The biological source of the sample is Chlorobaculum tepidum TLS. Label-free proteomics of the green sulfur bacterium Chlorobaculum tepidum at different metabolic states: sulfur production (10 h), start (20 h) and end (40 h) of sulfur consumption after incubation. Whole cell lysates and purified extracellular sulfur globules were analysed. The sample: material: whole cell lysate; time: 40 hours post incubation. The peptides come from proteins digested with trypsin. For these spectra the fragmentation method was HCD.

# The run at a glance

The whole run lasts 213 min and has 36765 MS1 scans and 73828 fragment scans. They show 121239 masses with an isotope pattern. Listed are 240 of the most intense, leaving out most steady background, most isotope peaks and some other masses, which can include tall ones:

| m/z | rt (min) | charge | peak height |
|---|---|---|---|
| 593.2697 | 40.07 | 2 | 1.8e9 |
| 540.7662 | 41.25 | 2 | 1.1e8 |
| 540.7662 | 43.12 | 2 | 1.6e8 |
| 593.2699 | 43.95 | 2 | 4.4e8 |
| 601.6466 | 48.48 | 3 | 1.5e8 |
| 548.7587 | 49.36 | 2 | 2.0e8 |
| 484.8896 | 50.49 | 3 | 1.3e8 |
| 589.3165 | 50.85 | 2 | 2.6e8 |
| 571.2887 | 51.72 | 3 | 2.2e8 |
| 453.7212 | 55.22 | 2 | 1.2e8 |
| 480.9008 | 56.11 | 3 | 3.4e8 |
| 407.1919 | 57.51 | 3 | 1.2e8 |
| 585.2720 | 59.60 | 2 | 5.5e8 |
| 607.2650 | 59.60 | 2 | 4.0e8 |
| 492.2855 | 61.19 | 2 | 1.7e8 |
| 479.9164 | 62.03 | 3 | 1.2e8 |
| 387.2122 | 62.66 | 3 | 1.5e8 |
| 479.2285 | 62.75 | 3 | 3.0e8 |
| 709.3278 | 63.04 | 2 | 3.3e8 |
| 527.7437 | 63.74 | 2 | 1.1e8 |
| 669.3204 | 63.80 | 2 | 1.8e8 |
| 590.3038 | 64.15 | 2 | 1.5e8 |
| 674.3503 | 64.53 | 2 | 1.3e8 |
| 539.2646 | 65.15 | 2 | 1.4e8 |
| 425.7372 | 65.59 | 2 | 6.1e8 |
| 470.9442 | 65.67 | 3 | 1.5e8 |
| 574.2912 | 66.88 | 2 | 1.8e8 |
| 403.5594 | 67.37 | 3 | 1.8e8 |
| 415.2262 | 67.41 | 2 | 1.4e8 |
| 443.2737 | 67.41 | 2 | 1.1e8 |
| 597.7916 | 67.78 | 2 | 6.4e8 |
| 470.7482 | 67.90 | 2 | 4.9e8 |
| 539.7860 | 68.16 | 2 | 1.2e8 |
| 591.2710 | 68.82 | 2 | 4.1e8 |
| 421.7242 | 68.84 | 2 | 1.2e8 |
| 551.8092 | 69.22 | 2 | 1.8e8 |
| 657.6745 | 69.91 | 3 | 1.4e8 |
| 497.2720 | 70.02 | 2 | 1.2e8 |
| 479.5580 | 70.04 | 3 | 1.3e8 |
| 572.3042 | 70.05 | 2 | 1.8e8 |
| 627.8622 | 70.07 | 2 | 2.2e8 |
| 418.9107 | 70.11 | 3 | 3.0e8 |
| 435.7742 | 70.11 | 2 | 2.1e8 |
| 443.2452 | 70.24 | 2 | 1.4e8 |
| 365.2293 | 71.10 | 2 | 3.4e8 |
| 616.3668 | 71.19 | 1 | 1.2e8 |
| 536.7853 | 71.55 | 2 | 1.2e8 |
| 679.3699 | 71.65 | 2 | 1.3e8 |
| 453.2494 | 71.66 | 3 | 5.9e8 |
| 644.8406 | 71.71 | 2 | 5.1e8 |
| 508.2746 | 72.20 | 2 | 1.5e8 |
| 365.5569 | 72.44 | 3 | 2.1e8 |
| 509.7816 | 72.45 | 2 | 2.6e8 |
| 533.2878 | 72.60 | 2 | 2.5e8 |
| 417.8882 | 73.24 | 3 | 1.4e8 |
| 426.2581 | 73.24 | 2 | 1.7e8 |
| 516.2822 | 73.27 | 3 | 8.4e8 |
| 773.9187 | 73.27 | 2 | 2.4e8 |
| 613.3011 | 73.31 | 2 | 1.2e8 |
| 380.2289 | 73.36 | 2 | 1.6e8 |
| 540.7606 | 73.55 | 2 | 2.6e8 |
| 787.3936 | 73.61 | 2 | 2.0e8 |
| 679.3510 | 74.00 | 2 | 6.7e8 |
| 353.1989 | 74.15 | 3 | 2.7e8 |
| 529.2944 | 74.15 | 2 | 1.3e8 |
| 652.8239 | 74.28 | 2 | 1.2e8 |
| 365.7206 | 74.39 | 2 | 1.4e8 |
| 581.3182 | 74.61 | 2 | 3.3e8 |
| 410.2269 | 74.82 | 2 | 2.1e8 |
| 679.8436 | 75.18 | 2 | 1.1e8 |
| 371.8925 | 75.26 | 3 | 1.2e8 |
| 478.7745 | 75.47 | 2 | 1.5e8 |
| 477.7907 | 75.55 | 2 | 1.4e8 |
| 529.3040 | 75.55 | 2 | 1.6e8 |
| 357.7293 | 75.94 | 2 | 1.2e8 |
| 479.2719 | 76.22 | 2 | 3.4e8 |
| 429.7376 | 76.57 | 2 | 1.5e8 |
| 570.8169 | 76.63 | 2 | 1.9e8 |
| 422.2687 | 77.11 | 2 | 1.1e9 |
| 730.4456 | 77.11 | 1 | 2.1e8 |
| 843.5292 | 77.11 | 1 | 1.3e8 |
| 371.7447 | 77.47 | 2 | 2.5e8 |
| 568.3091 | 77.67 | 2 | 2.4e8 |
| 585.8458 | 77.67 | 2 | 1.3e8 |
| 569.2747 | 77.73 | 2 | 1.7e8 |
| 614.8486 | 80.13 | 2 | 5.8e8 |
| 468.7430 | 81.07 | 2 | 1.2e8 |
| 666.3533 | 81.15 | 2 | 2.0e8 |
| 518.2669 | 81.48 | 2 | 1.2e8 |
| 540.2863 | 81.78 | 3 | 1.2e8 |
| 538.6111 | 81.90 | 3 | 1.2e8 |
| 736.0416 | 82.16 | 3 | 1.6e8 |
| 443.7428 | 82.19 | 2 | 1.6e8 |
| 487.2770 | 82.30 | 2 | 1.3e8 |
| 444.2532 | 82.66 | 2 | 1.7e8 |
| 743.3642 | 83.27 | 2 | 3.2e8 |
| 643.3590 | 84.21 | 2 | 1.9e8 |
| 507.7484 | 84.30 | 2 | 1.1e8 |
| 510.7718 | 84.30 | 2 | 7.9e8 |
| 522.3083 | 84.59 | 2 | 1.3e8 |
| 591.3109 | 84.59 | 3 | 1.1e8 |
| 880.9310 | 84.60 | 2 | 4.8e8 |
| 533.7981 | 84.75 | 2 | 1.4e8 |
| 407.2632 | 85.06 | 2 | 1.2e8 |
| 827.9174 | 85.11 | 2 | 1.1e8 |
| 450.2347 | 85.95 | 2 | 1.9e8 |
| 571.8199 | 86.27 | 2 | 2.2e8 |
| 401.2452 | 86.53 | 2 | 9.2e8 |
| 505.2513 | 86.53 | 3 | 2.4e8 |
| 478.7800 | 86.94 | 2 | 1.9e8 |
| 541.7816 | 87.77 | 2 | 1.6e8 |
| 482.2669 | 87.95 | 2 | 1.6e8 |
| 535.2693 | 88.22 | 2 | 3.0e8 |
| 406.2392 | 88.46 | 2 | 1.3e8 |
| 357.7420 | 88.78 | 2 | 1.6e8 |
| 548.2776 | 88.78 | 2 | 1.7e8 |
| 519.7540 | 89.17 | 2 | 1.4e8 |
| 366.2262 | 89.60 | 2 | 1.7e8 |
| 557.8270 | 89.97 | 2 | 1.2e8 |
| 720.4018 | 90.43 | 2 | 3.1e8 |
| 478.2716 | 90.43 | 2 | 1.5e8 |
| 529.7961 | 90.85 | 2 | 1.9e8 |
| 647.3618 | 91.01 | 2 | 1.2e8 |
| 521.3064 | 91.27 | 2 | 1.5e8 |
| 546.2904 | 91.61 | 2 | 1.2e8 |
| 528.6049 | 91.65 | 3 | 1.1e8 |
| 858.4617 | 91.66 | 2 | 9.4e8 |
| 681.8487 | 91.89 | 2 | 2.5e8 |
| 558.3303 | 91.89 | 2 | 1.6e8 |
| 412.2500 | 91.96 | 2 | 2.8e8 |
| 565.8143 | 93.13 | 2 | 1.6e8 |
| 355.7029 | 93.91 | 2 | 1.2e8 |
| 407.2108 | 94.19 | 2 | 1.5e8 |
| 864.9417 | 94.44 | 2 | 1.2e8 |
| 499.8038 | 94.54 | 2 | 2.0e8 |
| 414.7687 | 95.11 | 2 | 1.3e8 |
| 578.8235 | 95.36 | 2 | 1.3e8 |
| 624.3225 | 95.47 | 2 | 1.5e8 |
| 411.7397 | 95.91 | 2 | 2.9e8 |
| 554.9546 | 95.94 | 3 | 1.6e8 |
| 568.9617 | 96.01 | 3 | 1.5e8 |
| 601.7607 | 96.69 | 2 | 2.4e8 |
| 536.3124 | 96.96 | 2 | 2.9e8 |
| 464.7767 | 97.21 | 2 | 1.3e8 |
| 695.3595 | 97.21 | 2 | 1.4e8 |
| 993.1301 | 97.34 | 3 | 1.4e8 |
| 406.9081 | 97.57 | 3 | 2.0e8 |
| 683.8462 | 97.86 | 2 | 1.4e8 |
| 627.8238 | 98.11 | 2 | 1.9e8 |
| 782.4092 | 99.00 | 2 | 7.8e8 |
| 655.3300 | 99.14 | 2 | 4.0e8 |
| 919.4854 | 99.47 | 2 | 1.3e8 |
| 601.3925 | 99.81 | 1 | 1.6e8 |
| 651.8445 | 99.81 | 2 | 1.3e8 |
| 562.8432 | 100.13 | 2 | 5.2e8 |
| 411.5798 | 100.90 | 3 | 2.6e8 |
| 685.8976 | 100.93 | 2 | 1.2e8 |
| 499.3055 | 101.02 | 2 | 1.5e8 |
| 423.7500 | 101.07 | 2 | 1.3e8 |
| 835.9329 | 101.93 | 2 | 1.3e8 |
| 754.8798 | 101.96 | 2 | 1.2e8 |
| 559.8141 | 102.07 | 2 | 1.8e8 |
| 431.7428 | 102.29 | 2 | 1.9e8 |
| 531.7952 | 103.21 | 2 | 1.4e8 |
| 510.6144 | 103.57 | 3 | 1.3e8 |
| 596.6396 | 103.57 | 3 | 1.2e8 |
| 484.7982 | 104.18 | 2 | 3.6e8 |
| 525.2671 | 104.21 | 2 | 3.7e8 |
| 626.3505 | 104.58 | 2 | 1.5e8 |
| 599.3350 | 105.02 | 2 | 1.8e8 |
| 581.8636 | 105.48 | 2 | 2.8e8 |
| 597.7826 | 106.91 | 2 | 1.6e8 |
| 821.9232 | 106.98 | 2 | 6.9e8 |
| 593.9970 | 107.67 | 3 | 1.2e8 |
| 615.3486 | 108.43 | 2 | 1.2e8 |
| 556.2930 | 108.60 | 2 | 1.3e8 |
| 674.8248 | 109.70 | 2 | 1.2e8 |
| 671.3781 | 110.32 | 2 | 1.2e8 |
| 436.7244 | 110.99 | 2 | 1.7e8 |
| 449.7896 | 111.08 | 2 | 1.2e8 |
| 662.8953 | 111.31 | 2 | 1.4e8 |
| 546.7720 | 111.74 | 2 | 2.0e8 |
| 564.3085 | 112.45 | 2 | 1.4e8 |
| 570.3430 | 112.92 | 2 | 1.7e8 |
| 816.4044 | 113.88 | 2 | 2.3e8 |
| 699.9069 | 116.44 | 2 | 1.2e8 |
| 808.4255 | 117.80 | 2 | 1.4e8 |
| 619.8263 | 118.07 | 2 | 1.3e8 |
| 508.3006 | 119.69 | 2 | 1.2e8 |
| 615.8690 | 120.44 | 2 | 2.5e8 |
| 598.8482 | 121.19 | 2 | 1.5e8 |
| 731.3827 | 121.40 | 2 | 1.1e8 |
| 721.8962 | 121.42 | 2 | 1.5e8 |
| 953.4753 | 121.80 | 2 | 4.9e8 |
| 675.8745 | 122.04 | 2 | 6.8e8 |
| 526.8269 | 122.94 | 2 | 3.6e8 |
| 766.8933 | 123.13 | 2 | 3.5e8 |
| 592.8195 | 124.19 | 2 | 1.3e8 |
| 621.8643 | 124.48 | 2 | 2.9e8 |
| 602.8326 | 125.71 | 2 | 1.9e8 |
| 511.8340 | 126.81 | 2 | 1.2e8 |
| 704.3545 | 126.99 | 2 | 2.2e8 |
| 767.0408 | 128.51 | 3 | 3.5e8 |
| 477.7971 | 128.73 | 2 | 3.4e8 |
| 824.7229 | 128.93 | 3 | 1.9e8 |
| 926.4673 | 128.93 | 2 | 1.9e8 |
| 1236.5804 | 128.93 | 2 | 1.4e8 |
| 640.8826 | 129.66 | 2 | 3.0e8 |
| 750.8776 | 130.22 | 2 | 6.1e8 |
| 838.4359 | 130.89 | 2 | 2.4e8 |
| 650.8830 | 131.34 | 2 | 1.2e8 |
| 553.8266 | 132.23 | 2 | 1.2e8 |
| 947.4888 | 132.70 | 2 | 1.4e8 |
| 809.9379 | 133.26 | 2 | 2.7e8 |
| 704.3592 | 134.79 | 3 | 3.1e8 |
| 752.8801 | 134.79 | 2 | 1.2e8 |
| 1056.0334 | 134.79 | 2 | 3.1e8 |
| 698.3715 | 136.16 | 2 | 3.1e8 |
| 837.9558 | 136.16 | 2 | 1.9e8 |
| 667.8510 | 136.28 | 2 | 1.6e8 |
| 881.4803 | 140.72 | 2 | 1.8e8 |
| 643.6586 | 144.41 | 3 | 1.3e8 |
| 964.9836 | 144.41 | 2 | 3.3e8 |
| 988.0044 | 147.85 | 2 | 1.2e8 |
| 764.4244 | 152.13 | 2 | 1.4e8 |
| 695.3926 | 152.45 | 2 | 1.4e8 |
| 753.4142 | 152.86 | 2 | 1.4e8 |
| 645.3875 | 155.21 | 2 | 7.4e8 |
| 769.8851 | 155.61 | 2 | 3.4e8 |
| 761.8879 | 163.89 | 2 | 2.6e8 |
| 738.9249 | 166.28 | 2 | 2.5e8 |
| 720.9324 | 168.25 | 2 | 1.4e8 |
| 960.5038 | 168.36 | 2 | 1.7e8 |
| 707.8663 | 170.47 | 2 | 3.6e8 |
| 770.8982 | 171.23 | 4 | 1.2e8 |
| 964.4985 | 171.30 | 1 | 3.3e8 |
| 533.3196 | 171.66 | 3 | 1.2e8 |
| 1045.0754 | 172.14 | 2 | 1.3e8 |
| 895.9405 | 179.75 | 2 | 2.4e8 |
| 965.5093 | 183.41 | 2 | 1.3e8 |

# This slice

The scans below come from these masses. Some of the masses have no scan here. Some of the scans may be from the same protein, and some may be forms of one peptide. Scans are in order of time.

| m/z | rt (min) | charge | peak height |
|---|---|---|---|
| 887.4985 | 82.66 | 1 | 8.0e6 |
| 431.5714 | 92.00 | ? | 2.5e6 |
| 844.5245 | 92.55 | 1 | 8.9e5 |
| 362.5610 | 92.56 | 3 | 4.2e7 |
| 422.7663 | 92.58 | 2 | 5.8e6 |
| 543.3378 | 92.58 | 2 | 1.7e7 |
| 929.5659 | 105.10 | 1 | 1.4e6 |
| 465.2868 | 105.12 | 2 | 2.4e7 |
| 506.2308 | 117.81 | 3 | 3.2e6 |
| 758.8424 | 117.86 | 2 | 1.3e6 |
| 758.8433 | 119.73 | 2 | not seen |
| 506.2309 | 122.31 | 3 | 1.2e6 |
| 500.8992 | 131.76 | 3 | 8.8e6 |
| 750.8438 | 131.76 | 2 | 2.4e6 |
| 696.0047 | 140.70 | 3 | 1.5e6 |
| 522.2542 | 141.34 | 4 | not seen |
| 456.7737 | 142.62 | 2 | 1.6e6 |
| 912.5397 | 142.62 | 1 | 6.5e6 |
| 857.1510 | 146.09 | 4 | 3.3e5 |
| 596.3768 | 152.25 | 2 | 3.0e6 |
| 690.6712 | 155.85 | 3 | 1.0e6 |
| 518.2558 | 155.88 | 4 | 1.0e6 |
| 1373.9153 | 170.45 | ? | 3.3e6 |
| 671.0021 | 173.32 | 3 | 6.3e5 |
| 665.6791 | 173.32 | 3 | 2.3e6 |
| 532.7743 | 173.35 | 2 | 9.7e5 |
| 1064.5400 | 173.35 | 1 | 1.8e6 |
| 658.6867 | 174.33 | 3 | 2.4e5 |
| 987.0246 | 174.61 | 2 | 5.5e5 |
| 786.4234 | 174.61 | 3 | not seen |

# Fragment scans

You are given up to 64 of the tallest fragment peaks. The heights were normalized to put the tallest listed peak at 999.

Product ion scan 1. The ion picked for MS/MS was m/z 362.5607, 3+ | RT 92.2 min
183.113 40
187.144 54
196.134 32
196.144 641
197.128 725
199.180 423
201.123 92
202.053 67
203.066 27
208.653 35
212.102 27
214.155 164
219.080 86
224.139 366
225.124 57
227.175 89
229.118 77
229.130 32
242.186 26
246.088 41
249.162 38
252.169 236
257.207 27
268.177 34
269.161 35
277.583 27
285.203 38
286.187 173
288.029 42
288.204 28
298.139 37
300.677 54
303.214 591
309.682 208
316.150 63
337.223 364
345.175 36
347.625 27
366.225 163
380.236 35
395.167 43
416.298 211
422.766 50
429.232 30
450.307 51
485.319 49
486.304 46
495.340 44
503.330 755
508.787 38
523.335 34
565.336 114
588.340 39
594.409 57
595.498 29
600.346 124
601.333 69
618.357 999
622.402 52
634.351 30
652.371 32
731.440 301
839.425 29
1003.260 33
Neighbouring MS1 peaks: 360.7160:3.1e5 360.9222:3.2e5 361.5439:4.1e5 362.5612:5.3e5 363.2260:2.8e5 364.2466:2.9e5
Peptide candidates:
  QILLDSIKR (0.99)
Labelled peaks: 618.357 = y5+; 503.330 = y4+; 303.214 = y2+; 199.180 = int(IL-CO); 224.139 = b2-H2O+; 337.223 = b3-H2O+; 731.440 = y6+; 252.169 = y4++; 416.298 = y3+; 309.682 = y5++; 286.187 = y2-NH3+; 214.155 = a2+; 366.225 = y6++; 600.346 = y5-H2O+; 565.336 = b5-H2O+; 201.123 = int(SI); 227.175 = int(IL); 229.118 = int(LD); 601.333 = y5-NH3+; 316.150 = int(LDS); 225.124 = b2-NH3+; 300.677 = y5-H2O++; 450.307 = b4-H2O+; 422.766 = y7++; 485.319 = y4-H2O+; 486.304 = y4-NH3+; 183.113 = int(SI-H2O); 285.203 = y2-H2O+; 298.139 = int(LDS-H2O); 208.653 = y3++; 652.371 = b6-H2O+; 429.232 = int(LLDS); 203.066 = int(DS); 242.186 = int(IK)

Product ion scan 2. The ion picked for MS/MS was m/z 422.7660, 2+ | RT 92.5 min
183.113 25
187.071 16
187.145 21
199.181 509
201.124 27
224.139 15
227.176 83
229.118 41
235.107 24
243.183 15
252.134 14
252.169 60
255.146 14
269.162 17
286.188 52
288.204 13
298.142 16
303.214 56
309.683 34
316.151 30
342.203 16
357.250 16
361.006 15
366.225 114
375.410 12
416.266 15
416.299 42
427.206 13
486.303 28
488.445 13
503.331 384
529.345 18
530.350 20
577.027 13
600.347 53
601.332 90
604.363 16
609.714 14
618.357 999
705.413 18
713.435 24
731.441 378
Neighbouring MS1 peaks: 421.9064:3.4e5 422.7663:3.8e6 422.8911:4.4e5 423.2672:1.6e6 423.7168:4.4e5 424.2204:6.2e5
Against scan 1, the neutral mass is about 241.14 Da lighter. The two peak together, so the shorter may have broken off the longer in the ion source. Shared peaks include that scan's y2+, y3+, y4+, y4++, y5+, y5++, y6+ and y6++.
Peptide candidates:
  LLDSIKR (0.99)
Labelled peaks: 618.357 = y5+; 199.181 = a2+; 503.331 = y4+; 731.441 = y6+; 366.225 = y6++; 601.332 = y5-NH3+; 227.176 = b2+; 252.169 = y4++; 303.214 = y2+; 600.347 = y5-H2O+; 286.188 = y2-NH3+; 416.299 = y3+; 229.118 = int(LD); 309.683 = y5++; 316.151 = int(LDS); 486.303 = y4-NH3+; 201.124 = int(SI); 183.113 = int(SI-H2O); 713.435 = y6-H2O+; 298.142 = int(LDS-H2O); 342.203 = b3+

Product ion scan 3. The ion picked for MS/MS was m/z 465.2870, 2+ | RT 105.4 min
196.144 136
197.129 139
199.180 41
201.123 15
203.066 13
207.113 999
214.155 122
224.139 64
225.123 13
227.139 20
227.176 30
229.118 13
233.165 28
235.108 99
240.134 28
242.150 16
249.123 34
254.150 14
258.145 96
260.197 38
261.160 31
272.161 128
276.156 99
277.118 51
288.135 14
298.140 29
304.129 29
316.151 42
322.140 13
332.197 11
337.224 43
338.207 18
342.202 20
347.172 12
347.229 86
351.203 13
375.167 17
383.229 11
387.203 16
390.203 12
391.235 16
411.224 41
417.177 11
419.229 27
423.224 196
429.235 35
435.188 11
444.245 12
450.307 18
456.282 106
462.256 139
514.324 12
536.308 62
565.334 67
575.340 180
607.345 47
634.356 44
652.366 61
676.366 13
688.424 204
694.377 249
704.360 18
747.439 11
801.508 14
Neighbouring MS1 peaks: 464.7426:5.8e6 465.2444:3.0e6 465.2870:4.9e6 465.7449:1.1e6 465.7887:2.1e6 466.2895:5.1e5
Compared with scan 1, this peptide measures about 156.10 Da lighter. Shifted by that mass: scan 1's y3+ to 260.197 (y2+ here), y4+ to 347.229 (y3+ here), y5+ to 462.256 (y4+ here), y6+ to 575.340 (y5+ here).
Peptide candidates:
  QILLDSIK (0.99)
Labelled peaks: 688.424 = y6+; 575.340 = y5+; 462.256 = y4+; 214.155 = a2+; 456.282 = prec-H2O++; 347.229 = y3+; 565.334 = b5-H2O+; 224.139 = b2-H2O+; 652.366 = b6-H2O+; 337.224 = b3-H2O+; 316.151 = int(LDS); 260.197 = y2+; 429.235 = int(LLDS); 298.140 = int(LDS-H2O); 342.202 = int(LLD); 450.307 = b4-H2O+; 338.207 = b3-NH3+; 242.150 = b2+; 801.508 = y7+; 225.123 = b2-NH3+; 444.245 = y4-H2O+
Likely interfering peptide: SFSAIFEK (2+, m/z 464.74): 235.108 = b2+; 276.156 = y2+; 322.140 = b3+; 423.224 = y3+; 536.308 = y4+; 607.345 = y5+; 694.377 = y6+

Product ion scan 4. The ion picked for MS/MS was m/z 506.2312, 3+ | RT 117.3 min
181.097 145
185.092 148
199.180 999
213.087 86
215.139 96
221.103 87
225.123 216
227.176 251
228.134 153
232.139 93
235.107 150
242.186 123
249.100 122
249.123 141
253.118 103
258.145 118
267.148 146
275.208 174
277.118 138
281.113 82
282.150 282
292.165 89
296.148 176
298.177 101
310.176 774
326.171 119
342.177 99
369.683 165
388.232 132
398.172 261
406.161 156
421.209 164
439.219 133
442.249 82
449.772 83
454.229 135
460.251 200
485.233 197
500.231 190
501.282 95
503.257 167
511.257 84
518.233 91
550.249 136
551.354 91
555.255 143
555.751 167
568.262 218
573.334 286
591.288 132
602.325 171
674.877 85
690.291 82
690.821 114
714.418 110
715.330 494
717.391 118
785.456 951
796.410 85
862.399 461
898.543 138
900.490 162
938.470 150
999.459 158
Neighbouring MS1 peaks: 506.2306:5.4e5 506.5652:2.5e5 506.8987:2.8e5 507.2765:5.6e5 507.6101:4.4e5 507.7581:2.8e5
Peptide candidates:
  M[Oxidation]ELQHFFEEYK (0.99)
Labelled peaks: 310.176 = y2+; 715.330 = y5+; 862.399 = y6+; 568.262 = y4+; 500.231 = y7++; 555.751 = y8-NH3++; 421.209 = y3-H2O+; 999.459 = y7+; 406.161 = int(FEE); 555.255 = y8-H2O++; 550.249 = y4-H2O+; 454.229 = b4-CH4SO+; 439.219 = y3+; 591.288 = b5-CH4SO+; 326.171 = b3-CH4SO+; 518.233 = b4+; 292.165 = y2-H2O+; 213.087 = b2-CH4SO+

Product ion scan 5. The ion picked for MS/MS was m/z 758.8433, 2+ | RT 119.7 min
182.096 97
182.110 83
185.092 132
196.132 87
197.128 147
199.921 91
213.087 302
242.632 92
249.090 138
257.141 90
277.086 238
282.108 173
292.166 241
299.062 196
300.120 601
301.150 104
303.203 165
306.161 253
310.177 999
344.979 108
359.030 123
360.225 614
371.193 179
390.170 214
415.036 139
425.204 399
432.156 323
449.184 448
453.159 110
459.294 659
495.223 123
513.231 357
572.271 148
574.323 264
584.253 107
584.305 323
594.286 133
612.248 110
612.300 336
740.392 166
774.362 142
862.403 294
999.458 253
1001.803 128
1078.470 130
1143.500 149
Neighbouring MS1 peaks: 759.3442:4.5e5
Same neutral mass as scan 4, in a different charge state, but 2 min later. Shared peaks include that scan's y2+, y6+ and y7+.
Peptide candidates:
  M[Oxidation]ELQHFFEEYK (0.99)
Labelled peaks: 310.177 = y2+; 213.087 = b2-CH4SO+; 862.403 = y6+; 999.458 = y7+; 292.166 = y2-H2O+; 277.086 = b2+; 390.170 = b3+; 371.193 = int(ELQ); 249.090 = a2+; 1078.470 = b8+

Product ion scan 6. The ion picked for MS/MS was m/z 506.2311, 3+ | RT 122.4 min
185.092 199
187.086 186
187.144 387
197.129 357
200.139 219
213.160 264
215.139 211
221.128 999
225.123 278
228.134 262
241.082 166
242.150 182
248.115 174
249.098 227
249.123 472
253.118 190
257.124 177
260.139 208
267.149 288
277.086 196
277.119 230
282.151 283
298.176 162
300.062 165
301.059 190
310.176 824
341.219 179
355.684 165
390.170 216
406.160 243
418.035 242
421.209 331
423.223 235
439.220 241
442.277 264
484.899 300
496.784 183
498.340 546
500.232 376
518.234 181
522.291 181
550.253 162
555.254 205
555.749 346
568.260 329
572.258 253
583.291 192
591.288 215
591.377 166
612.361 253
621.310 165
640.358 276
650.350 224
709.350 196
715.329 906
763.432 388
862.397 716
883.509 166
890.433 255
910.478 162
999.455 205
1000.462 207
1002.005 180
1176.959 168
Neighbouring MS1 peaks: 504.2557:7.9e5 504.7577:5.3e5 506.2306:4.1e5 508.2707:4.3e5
The same precursor as scan 4, but 5 min later. Shared peaks include scan 4's b4+, y2+, y3+, y4+, y5+, y6+, y7+ and y7++.
Peptide candidates:
  M[Oxidation]ELQHFFEEYK (0.99)
Labelled peaks: 715.329 = y5+; 310.176 = y2+; 862.397 = y6+; 500.232 = y7++; 555.749 = y8-NH3++; 421.209 = y3-H2O+; 568.260 = y4+; 484.899 = prec-CH4SO+++; 406.160 = int(FEE); 439.220 = y3+; 390.170 = b3+; 591.288 = b5-CH4SO+; 1000.462 = y7+ 13C; 555.254 = y8-H2O++; 999.455 = y7+; 277.086 = b2+; 518.234 = b4+; 550.253 = y4-H2O+

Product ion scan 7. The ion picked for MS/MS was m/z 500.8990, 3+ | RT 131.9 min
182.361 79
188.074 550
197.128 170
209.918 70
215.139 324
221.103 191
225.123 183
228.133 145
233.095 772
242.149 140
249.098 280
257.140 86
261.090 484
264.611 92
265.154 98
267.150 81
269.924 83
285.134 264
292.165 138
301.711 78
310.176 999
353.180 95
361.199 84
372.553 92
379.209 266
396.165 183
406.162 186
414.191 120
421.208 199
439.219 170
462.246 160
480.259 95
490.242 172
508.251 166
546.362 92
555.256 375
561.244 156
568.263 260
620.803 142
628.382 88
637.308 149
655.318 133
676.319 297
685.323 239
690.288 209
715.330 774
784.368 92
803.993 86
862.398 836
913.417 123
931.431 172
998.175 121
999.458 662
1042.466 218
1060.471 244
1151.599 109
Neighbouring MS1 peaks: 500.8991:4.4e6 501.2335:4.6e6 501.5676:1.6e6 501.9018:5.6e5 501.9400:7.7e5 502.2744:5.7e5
Relative to scan 6, this peptide measures about 16.00 Da lighter. Shared peaks include scan 6's y2+, y3+, y4+, y5+, y6+ and y7+. Shifted by that mass: that scan's b2+ to 261.090.
Peptide candidates:
  MELQHFFEEYK (0.99)
Labelled peaks: 310.176 = y2+; 862.398 = y6+; 715.330 = y5+; 233.095 = a2+; 999.458 = y7+; 261.090 = b2+; 555.256 = y8-H2O++; 676.319 = y10-H2O++; 379.209 = int(LQH); 285.134 = int(HF); 568.263 = y4+; 685.323 = y10++; 421.208 = y3-H2O+; 406.162 = int(FEE); 439.219 = y3+; 508.251 = int(ELQH); 561.244 = int(HFFE); 620.803 = y9++; 242.149 = int(LQ); 292.165 = y2-H2O+; 257.140 = int(HF-CO)

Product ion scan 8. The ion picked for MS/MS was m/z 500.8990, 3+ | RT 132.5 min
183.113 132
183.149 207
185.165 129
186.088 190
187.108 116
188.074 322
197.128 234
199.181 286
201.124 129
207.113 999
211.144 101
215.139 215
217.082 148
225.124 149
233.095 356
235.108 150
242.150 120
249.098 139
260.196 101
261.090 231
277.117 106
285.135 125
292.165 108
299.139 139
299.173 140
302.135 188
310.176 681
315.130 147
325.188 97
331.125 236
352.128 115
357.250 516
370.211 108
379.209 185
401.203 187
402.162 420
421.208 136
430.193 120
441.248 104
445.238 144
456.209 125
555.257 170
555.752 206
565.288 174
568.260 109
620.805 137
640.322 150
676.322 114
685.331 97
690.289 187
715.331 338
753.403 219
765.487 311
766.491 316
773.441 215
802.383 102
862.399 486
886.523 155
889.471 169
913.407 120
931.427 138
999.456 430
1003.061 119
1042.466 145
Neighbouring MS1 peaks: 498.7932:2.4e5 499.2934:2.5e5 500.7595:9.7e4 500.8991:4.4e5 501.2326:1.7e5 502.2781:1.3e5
The same precursor as scan 7. Shared peaks include that scan's b2+, y2+, y4+, y5+, y6+, y7+, y9++ and y10++.
Peptide candidates:
  MELQHFFEEYK (0.99)
Labelled peaks: 310.176 = y2+; 862.399 = y6+; 999.456 = y7+; 233.095 = a2+; 715.331 = y5+; 261.090 = b2+; 555.752 = y8-NH3++; 379.209 = int(LQH); 555.257 = y8-H2O++; 620.805 = y9++; 421.208 = y3-H2O+; 676.322 = y10-H2O++; 568.260 = y4+; 292.165 = y2-H2O+; 685.331 = y10++

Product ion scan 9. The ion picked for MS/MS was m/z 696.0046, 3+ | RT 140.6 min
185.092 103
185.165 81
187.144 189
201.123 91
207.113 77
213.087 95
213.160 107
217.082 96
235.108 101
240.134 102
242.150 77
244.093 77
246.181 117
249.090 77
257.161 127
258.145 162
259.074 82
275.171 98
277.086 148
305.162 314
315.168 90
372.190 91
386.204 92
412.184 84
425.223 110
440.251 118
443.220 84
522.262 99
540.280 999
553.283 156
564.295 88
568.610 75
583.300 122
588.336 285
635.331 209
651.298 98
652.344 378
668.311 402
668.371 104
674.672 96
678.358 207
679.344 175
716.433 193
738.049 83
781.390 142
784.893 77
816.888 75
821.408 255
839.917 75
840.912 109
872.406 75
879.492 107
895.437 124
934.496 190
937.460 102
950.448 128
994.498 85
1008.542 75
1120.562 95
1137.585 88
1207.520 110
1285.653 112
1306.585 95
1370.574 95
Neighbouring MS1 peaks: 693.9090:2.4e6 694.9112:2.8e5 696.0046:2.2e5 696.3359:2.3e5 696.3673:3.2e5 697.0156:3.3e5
Compared with scan 4, the neutral mass is about 569.32 Da heavier. Shifted by that mass, divided by the ion's charge: that scan's y2+ to 879.492 (y7+ here), y3+ to 1008.542 (y8+ here), y4+ to 1137.585 (y9+ here), y7++ to 784.893 (y12++ here).
Peptide candidates:
  M[Oxidation]ELQHFFEEYKALEQK (0.99)
Labelled peaks: 588.336 = y5+; 716.433 = y6+; 258.145 = y2-NH3+; 277.086 = b2+; 257.161 = y2-H2O+; 440.251 = y7++; 1207.520 = b9+; 879.492 = y7+; 275.171 = y2+; 674.672 = prec-CH4SO+++; 213.087 = b2-CH4SO+; 1120.562 = y9-NH3+; 1370.574 = b10+; 1306.585 = b10-CH4SO+; 386.204 = y3-H2O+; 1137.585 = y9+; 259.074 = b2-H2O+; 784.893 = y12++; 249.090 = a2+; 839.917 = y13-H2O++; 1008.542 = y8+

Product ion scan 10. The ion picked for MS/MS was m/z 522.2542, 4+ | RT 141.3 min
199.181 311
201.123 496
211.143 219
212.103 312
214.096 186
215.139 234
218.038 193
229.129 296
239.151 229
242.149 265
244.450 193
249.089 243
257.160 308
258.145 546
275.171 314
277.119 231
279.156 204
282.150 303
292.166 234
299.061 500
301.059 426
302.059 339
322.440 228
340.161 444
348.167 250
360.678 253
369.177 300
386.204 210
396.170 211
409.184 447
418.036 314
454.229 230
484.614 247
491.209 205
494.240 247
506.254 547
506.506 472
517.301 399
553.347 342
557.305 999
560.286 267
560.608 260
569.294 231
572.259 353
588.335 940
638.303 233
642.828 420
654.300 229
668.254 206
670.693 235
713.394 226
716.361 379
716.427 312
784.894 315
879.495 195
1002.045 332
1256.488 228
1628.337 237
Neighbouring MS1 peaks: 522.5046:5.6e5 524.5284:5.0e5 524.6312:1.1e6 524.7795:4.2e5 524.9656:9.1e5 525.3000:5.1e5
Same neutral mass as scan 9, at another charge. Recurring here: scan 9's y2+, y5+, y6+, y7+ and y12++.
Peptide candidates:
  M[Oxidation]ELQHFFEEYKALEQK (0.99)
Labelled peaks: 588.335 = y5+; 506.254 = prec-CH4SO++++; 258.145 = y2-NH3+; 506.506 = prec-CH4SO++++ 13C; 642.828 = y10++; 517.301 = y4+; 716.361 = y11++; 784.894 = y12++; 275.171 = y2+; 716.427 = y6+; 257.160 = y2-H2O+; 560.286 = y9-H2O++; 249.089 = a2+; 569.294 = y9++; 454.229 = b4-CH4SO+; 386.204 = y3-H2O+; 879.495 = y7+

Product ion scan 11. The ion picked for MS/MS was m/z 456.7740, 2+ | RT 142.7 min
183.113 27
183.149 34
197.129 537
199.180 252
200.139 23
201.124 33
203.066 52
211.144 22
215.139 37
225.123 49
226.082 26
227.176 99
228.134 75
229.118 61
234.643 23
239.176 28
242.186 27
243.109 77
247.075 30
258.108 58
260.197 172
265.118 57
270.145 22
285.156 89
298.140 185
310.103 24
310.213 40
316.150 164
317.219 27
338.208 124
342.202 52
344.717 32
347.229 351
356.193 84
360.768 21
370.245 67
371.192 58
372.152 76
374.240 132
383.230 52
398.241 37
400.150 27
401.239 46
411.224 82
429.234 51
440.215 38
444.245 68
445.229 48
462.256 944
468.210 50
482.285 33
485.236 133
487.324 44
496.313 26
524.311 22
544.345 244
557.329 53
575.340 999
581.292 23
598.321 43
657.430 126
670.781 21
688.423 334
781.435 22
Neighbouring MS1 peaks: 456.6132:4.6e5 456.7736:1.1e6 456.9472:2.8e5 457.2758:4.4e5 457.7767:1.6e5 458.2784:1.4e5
Against scan 3, this peptide measures about 17.03 Da lighter. Shared peaks include that scan's y2+, y3+, y4+, y5+ and y6+. Shifted by that mass: that scan's b2+ to 225.123.
Peptide candidates:
  [Gln->pyro-Glu]-QILLDSIK (0.99)
Labelled peaks: 575.340 = y5+; 462.256 = y4+; 197.129 = a2+; 347.229 = y3+; 688.423 = y6+; 199.180 = int(IL-CO); 298.140 = int(LDS-H2O); 260.197 = y2+; 316.150 = int(LDS); 338.208 = b3+; 227.176 = int(IL); 444.245 = y4-H2O+; 229.118 = int(LD); 557.329 = y5-H2O+; 203.066 = int(DS); 342.202 = int(LLD); 429.234 = int(LLDS); 225.123 = b2+; 445.229 = y4-NH3+; 310.213 = a3+; 201.124 = int(SI); 344.717 = y6++; 242.186 = y2-H2O+; 183.113 = int(SI-H2O)

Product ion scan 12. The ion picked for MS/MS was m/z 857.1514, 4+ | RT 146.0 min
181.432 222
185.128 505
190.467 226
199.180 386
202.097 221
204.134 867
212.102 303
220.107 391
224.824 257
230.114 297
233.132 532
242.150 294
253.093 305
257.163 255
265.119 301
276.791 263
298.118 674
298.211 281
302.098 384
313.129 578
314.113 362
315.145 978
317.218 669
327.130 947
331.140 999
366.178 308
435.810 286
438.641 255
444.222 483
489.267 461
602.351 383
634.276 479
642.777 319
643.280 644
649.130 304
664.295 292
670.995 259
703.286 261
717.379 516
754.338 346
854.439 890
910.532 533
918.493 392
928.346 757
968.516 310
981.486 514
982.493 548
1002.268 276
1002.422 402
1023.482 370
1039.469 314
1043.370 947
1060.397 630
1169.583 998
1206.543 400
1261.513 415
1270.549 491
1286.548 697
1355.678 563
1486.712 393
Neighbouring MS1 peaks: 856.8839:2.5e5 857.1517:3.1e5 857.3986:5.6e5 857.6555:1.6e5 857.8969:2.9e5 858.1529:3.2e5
Peptide candidates:
  M[Oxidation]IDHGENDDKIIAVAADDMSVSDIHDIGDLGK (0.90)
Labelled peaks: 1169.583 = y11+; 1043.370 = b9+; 854.439 = y8+; 204.134 = y2+; 928.346 = b8+; 317.218 = y3+; 1355.678 = y13+; 233.132 = a2+; 717.379 = y7+; 634.276 = b11-NH3++; 489.267 = y5+; 1486.712 = y14+; 302.098 = int(ADD); 602.351 = y6+; 642.777 = b11++; 366.178 = int(IDH); 242.150 = int(AVA); 298.211 = int(IIA)

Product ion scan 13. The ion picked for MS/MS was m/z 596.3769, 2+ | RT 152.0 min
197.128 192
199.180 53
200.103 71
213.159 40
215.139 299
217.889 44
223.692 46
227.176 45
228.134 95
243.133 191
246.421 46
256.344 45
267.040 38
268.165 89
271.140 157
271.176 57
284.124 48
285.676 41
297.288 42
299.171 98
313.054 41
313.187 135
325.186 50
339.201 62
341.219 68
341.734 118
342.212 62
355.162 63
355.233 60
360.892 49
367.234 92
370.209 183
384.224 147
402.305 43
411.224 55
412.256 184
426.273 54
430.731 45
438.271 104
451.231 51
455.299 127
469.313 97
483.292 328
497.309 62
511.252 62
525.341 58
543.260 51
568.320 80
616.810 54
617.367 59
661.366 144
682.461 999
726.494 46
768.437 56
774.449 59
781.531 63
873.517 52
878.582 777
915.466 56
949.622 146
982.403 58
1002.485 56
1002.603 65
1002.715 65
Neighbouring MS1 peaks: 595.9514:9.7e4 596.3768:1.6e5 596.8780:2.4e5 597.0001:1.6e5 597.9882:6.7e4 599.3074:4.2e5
Peptide candidates:
  ELAPVPALLIR (0.90)
Labelled peaks: 682.461 = y6+; 878.582 = y8+; 215.139 = a2+; 243.133 = b2+; 949.622 = y9+; 341.734 = y6++; 268.165 = int(APV); 781.531 = y7+; 271.176 = y2-NH3+; 411.224 = b4+

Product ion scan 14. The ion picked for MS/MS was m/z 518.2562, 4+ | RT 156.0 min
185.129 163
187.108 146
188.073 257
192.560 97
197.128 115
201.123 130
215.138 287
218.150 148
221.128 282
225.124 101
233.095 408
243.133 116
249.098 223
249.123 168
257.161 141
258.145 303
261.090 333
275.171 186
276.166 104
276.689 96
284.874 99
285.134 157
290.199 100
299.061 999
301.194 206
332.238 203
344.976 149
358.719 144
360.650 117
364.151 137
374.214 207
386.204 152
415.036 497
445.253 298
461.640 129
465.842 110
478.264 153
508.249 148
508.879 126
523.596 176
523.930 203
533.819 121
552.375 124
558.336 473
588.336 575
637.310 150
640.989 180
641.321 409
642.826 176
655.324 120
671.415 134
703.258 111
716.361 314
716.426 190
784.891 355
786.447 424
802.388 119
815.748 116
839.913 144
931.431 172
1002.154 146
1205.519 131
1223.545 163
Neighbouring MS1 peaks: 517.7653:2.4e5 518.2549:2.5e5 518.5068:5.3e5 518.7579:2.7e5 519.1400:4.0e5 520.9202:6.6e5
Compared with scan 10, this peptide measures about 15.99 Da lighter. Shared peaks include scan 10's y2+, y5+, y6+, y10++, y11++ and y12++.
Peptide candidates:
  MELQHFFEEYKALEQK (0.90)
Labelled peaks: 588.336 = y5+; 233.095 = a2+; 784.891 = y12++; 261.090 = b2+; 716.361 = y11++; 258.145 = y2-NH3+; 523.930 = y12+++ 13C; 716.426 = y6+; 275.171 = y2+; 523.596 = y12+++; 642.826 = y10++; 386.204 = y3-H2O+; 508.249 = int(ELQH); 839.913 = y13-H2O++; 358.719 = y6++; 257.161 = y2-H2O+

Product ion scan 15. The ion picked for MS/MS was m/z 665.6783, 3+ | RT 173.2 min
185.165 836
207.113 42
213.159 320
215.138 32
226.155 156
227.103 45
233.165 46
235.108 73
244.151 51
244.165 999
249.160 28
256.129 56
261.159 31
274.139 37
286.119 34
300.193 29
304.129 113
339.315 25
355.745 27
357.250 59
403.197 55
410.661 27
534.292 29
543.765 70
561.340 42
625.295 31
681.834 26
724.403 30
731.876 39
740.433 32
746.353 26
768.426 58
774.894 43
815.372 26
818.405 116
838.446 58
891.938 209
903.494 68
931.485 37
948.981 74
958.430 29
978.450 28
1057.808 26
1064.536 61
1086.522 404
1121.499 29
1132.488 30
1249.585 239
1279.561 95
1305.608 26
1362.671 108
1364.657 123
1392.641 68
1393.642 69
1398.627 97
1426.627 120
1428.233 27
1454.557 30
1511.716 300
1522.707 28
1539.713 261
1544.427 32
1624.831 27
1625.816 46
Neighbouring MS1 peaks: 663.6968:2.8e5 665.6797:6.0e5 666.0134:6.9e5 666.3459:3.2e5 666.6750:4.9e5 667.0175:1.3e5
Peptide candidates:
  VLFSSVLYPENYGFIPK with a sodium ion in place of a proton (+21.982 Da); the site is not settled (0.90)
Labelled peaks: 244.165 = y2+; 185.165 = a2+; 1086.522 = y9+; 213.159 = b2+; 1249.585 = y10+; 891.938 = y15++; 226.155 = y2-H2O+; 818.405 = y14++; 1362.671 = y11+; 235.108 = int(FS); 543.765 = y9++; 357.250 = y3+; 838.446 = y7+; 256.129 = int(SSV-H2O); 244.151 = y4-NH3++; 233.165 = int(LF-CO); 774.894 = y13++; 207.113 = int(FS-CO); 561.340 = y5+; 274.139 = int(SSV); 261.159 = int(LF); 625.295 = y10++; 724.403 = y6+; 300.193 = int(SVL); 534.292 = b5+; 681.834 = y11++

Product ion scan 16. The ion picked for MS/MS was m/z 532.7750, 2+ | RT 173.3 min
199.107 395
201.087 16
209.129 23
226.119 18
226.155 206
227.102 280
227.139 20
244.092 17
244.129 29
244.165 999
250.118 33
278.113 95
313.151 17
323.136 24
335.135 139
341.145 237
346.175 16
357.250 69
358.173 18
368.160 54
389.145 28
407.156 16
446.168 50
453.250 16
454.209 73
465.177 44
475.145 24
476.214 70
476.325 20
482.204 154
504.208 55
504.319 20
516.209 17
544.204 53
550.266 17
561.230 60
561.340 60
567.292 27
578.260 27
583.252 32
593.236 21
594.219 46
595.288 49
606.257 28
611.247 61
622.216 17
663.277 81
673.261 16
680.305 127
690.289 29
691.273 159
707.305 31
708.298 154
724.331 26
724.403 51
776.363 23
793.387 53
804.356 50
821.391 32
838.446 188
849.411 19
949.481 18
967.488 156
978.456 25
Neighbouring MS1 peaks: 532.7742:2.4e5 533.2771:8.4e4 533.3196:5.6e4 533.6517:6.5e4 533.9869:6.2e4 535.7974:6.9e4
Against scan 15, the neutral mass is about 930.48 Da lighter. The two peak together, so the shorter may have broken off the longer in the ion source. The peaks in common include that scan's y2+, y3+, y5+, y6+ and y7+.
Peptide candidates:
  PENYGFIPK (0.99)
Labelled peaks: 244.165 = y2+; 199.107 = a2+; 227.102 = b2+; 341.145 = b3+; 226.155 = y2-H2O+; 838.446 = y7+; 691.273 = b6-NH3+; 967.488 = y8+; 482.204 = int(NYGF); 708.298 = b6+; 335.135 = int(NYG); 680.305 = a6+; 278.113 = int(NY); 476.214 = a4+; 357.250 = y3+; 561.340 = y5+; 561.230 = b5+; 504.208 = b4+; 368.160 = int(YGF); 544.204 = b5-NH3+; 724.403 = y6+; 804.356 = b7-NH3+; 250.118 = int(NY-CO); 690.289 = b6-H2O+; 389.145 = int(ENY-H2O); 323.136 = b3-H2O+; 504.319 = y4+; 227.139 = y2-NH3+; 949.481 = y8-H2O+; 244.092 = int(EN); 313.151 = a3+; 407.156 = int(ENY)

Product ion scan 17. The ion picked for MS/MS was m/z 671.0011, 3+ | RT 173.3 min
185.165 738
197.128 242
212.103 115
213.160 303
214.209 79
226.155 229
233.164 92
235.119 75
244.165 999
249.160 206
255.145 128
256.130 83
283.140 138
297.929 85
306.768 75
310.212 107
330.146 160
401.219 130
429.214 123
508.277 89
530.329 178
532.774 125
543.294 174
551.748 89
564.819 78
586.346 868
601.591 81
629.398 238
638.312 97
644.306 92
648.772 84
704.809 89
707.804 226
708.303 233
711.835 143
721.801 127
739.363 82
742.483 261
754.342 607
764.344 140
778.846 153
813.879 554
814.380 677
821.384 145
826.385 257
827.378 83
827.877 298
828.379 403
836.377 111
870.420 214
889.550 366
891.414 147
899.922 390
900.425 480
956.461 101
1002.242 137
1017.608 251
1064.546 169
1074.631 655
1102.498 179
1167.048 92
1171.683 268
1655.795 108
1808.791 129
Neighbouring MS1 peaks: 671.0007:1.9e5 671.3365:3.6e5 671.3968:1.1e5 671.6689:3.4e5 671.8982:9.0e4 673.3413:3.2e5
Peptide candidates:
  VLFSSVLYPENYGFIPK with a calcium ion in place of two protons (+37.947 Da) (unlocalised) (0.40)
  other (0.60)
Labelled peaks: 244.165 = y2+; 185.165 = a2+; 900.425 = y15++ 13C; 899.922 = y15++; 213.160 = b2+; 826.385 = y14++; 226.155 = y2-H2O+; 1102.498 = y9+; 891.414 = y15-NH3++; 956.461 = y16++; 551.748 = y9++; 739.363 = y12++

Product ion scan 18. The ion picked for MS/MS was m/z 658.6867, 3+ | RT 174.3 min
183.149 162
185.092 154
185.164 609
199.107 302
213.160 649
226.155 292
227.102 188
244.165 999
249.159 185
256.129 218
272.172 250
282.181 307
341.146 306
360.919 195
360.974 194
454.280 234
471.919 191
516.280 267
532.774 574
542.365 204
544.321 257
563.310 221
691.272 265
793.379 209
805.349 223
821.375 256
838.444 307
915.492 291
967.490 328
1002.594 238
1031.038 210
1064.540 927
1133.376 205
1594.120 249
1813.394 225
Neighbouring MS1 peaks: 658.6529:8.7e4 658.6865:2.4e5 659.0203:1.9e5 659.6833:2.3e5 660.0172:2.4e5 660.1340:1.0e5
Peptide candidates:
  VLFSSVLYPENYGFIPK via the M+1 peak (0.90)
Labelled peaks: 244.165 = y2+; 1064.540 = y9+; 213.160 = b2+; 185.164 = a2+; 532.774 = y9++; 967.490 = y8+; 838.444 = y7+; 341.146 = int(PEN); 199.107 = int(PE-CO); 226.155 = y2-H2O+; 516.280 = b5-H2O+; 227.102 = int(PE)

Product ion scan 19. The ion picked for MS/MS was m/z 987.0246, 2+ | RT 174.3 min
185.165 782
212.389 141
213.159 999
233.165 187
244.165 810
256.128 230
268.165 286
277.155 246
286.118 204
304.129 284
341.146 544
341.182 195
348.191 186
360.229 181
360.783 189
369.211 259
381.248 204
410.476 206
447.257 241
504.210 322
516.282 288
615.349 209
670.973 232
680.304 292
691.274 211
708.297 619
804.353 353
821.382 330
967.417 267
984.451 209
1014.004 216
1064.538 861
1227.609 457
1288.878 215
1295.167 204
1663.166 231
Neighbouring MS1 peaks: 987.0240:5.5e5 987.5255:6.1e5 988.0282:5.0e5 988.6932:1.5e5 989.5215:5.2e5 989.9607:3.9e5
Relative to scan 15, this peptide measures about 21.98 Da lighter. Shared peaks include scan 15's b2+ and y2+. Moved by the same mass: scan 15's y9+ to 1064.538, y10+ to 1227.609.
Peptide candidates:
  VLFSSVLYPENYGFIPK (0.90)
Labelled peaks: 213.159 = b2+; 1064.538 = y9+; 244.165 = y2+; 185.165 = a2+; 708.297 = int(PENYGF); 341.146 = int(PEN); 1227.609 = y10+; 504.210 = int(YPEN); 516.282 = b5-H2O+; 277.155 = int(LY); 447.257 = b4+; 615.349 = b6-H2O+; 348.191 = int(LFS); 360.229 = b3+

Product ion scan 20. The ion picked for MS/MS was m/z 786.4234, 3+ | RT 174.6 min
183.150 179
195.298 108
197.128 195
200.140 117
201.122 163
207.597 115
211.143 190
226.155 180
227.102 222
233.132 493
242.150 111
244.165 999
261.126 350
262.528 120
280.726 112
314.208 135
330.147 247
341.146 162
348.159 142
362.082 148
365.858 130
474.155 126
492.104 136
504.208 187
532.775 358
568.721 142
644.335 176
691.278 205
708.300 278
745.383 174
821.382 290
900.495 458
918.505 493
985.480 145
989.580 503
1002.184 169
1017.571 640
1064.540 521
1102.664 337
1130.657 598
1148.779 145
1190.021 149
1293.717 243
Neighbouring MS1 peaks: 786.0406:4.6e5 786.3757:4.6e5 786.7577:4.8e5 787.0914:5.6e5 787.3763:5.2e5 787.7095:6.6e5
Peptide candidates:
  LDRVLFSSVLYPENYGFIPK (0.90)
Labelled peaks: 244.165 = y2+; 1017.571 = b9+; 1130.657 = b10+; 1064.540 = y9+; 989.580 = a9+; 918.505 = b8+; 900.495 = b8-H2O+; 532.775 = y9++; 1102.664 = a10+; 708.300 = int(PENYGF); 1293.717 = b11+; 227.102 = int(PE); 211.143 = int(IP); 504.208 = int(YPEN); 226.155 = y2-H2O+; 183.150 = int(IP-CO); 201.122 = a2+; 341.146 = int(PEN)

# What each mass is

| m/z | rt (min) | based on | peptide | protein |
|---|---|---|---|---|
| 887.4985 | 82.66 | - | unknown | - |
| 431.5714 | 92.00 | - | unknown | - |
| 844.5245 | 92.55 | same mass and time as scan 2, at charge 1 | LLDSIKR | ppa |
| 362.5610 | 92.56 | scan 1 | QILLDSIKR | ppa |
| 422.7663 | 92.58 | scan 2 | LLDSIKR | ppa |
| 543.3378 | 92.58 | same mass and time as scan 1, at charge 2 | QILLDSIKR | ppa |
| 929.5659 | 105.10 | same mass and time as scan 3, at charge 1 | QILLDSIK | ppa |
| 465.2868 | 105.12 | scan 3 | QILLDSIK | ppa |
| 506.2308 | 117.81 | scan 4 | M[Oxidation]ELQHFFEEYK | ppa |
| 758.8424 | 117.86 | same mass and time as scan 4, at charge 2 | M[Oxidation]ELQHFFEEYK | ppa |
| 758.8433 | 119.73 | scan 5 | M[Oxidation]ELQHFFEEYK | ppa |
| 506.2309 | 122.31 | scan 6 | M[Oxidation]ELQHFFEEYK | ppa |
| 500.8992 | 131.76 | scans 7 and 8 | MELQHFFEEYK | ppa |
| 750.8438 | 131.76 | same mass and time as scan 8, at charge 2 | MELQHFFEEYK | ppa |
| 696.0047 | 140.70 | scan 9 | M[Oxidation]ELQHFFEEYKALEQK | ppa |
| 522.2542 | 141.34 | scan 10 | M[Oxidation]ELQHFFEEYKALEQK | ppa |
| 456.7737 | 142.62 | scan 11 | [Gln->pyro-Glu]-QILLDSIK | ppa |
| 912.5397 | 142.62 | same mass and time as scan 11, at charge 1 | [Gln->pyro-Glu]-QILLDSIK | ppa |
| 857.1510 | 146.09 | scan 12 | M[Oxidation]IDHGENDDKIIAVAADDMSVSDIHDIGDLGK | ppa |
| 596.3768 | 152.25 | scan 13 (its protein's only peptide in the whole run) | ELAPVPALLIR | AraC effector-binding domain-containing protein (Q8KFZ1) (rests on one peptide) |
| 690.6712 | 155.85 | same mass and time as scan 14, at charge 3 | MELQHFFEEYKALEQK | ppa |
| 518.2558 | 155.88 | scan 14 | MELQHFFEEYKALEQK | ppa |
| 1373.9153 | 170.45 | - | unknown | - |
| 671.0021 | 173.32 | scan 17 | VLFSSVLYPENYGFIPK, carrying a calcium ion in place of two protons (+37.947 Da) at an undetermined site (only a guess) | ppa, if the peptide is right |
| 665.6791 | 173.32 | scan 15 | VLFSSVLYPENYGFIPK, carrying a sodium ion in place of a proton (+21.982 Da) at an undetermined site | ppa |
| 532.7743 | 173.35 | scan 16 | PENYGFIPK | ppa |
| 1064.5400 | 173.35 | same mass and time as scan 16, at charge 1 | PENYGFIPK | ppa |
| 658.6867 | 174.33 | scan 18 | VLFSSVLYPENYGFIPK via the M+1 peak | ppa |
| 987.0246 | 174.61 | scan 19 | VLFSSVLYPENYGFIPK | ppa |
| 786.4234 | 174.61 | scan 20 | LDRVLFSSVLYPENYGFIPK | ppa |

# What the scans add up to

- Scans 1, 2, 3, 4, 5, 6, 7, 8, 9, 10, 11, 12, 14, 15, 16, 18, 19 and 20: 9 peptides of inorganic diphosphatase (ppa, Q8KE67). These scans cover residues 4-23, 58-89, 93-108 and 123-131 of its 137 residues. Scan 17 may belong here too.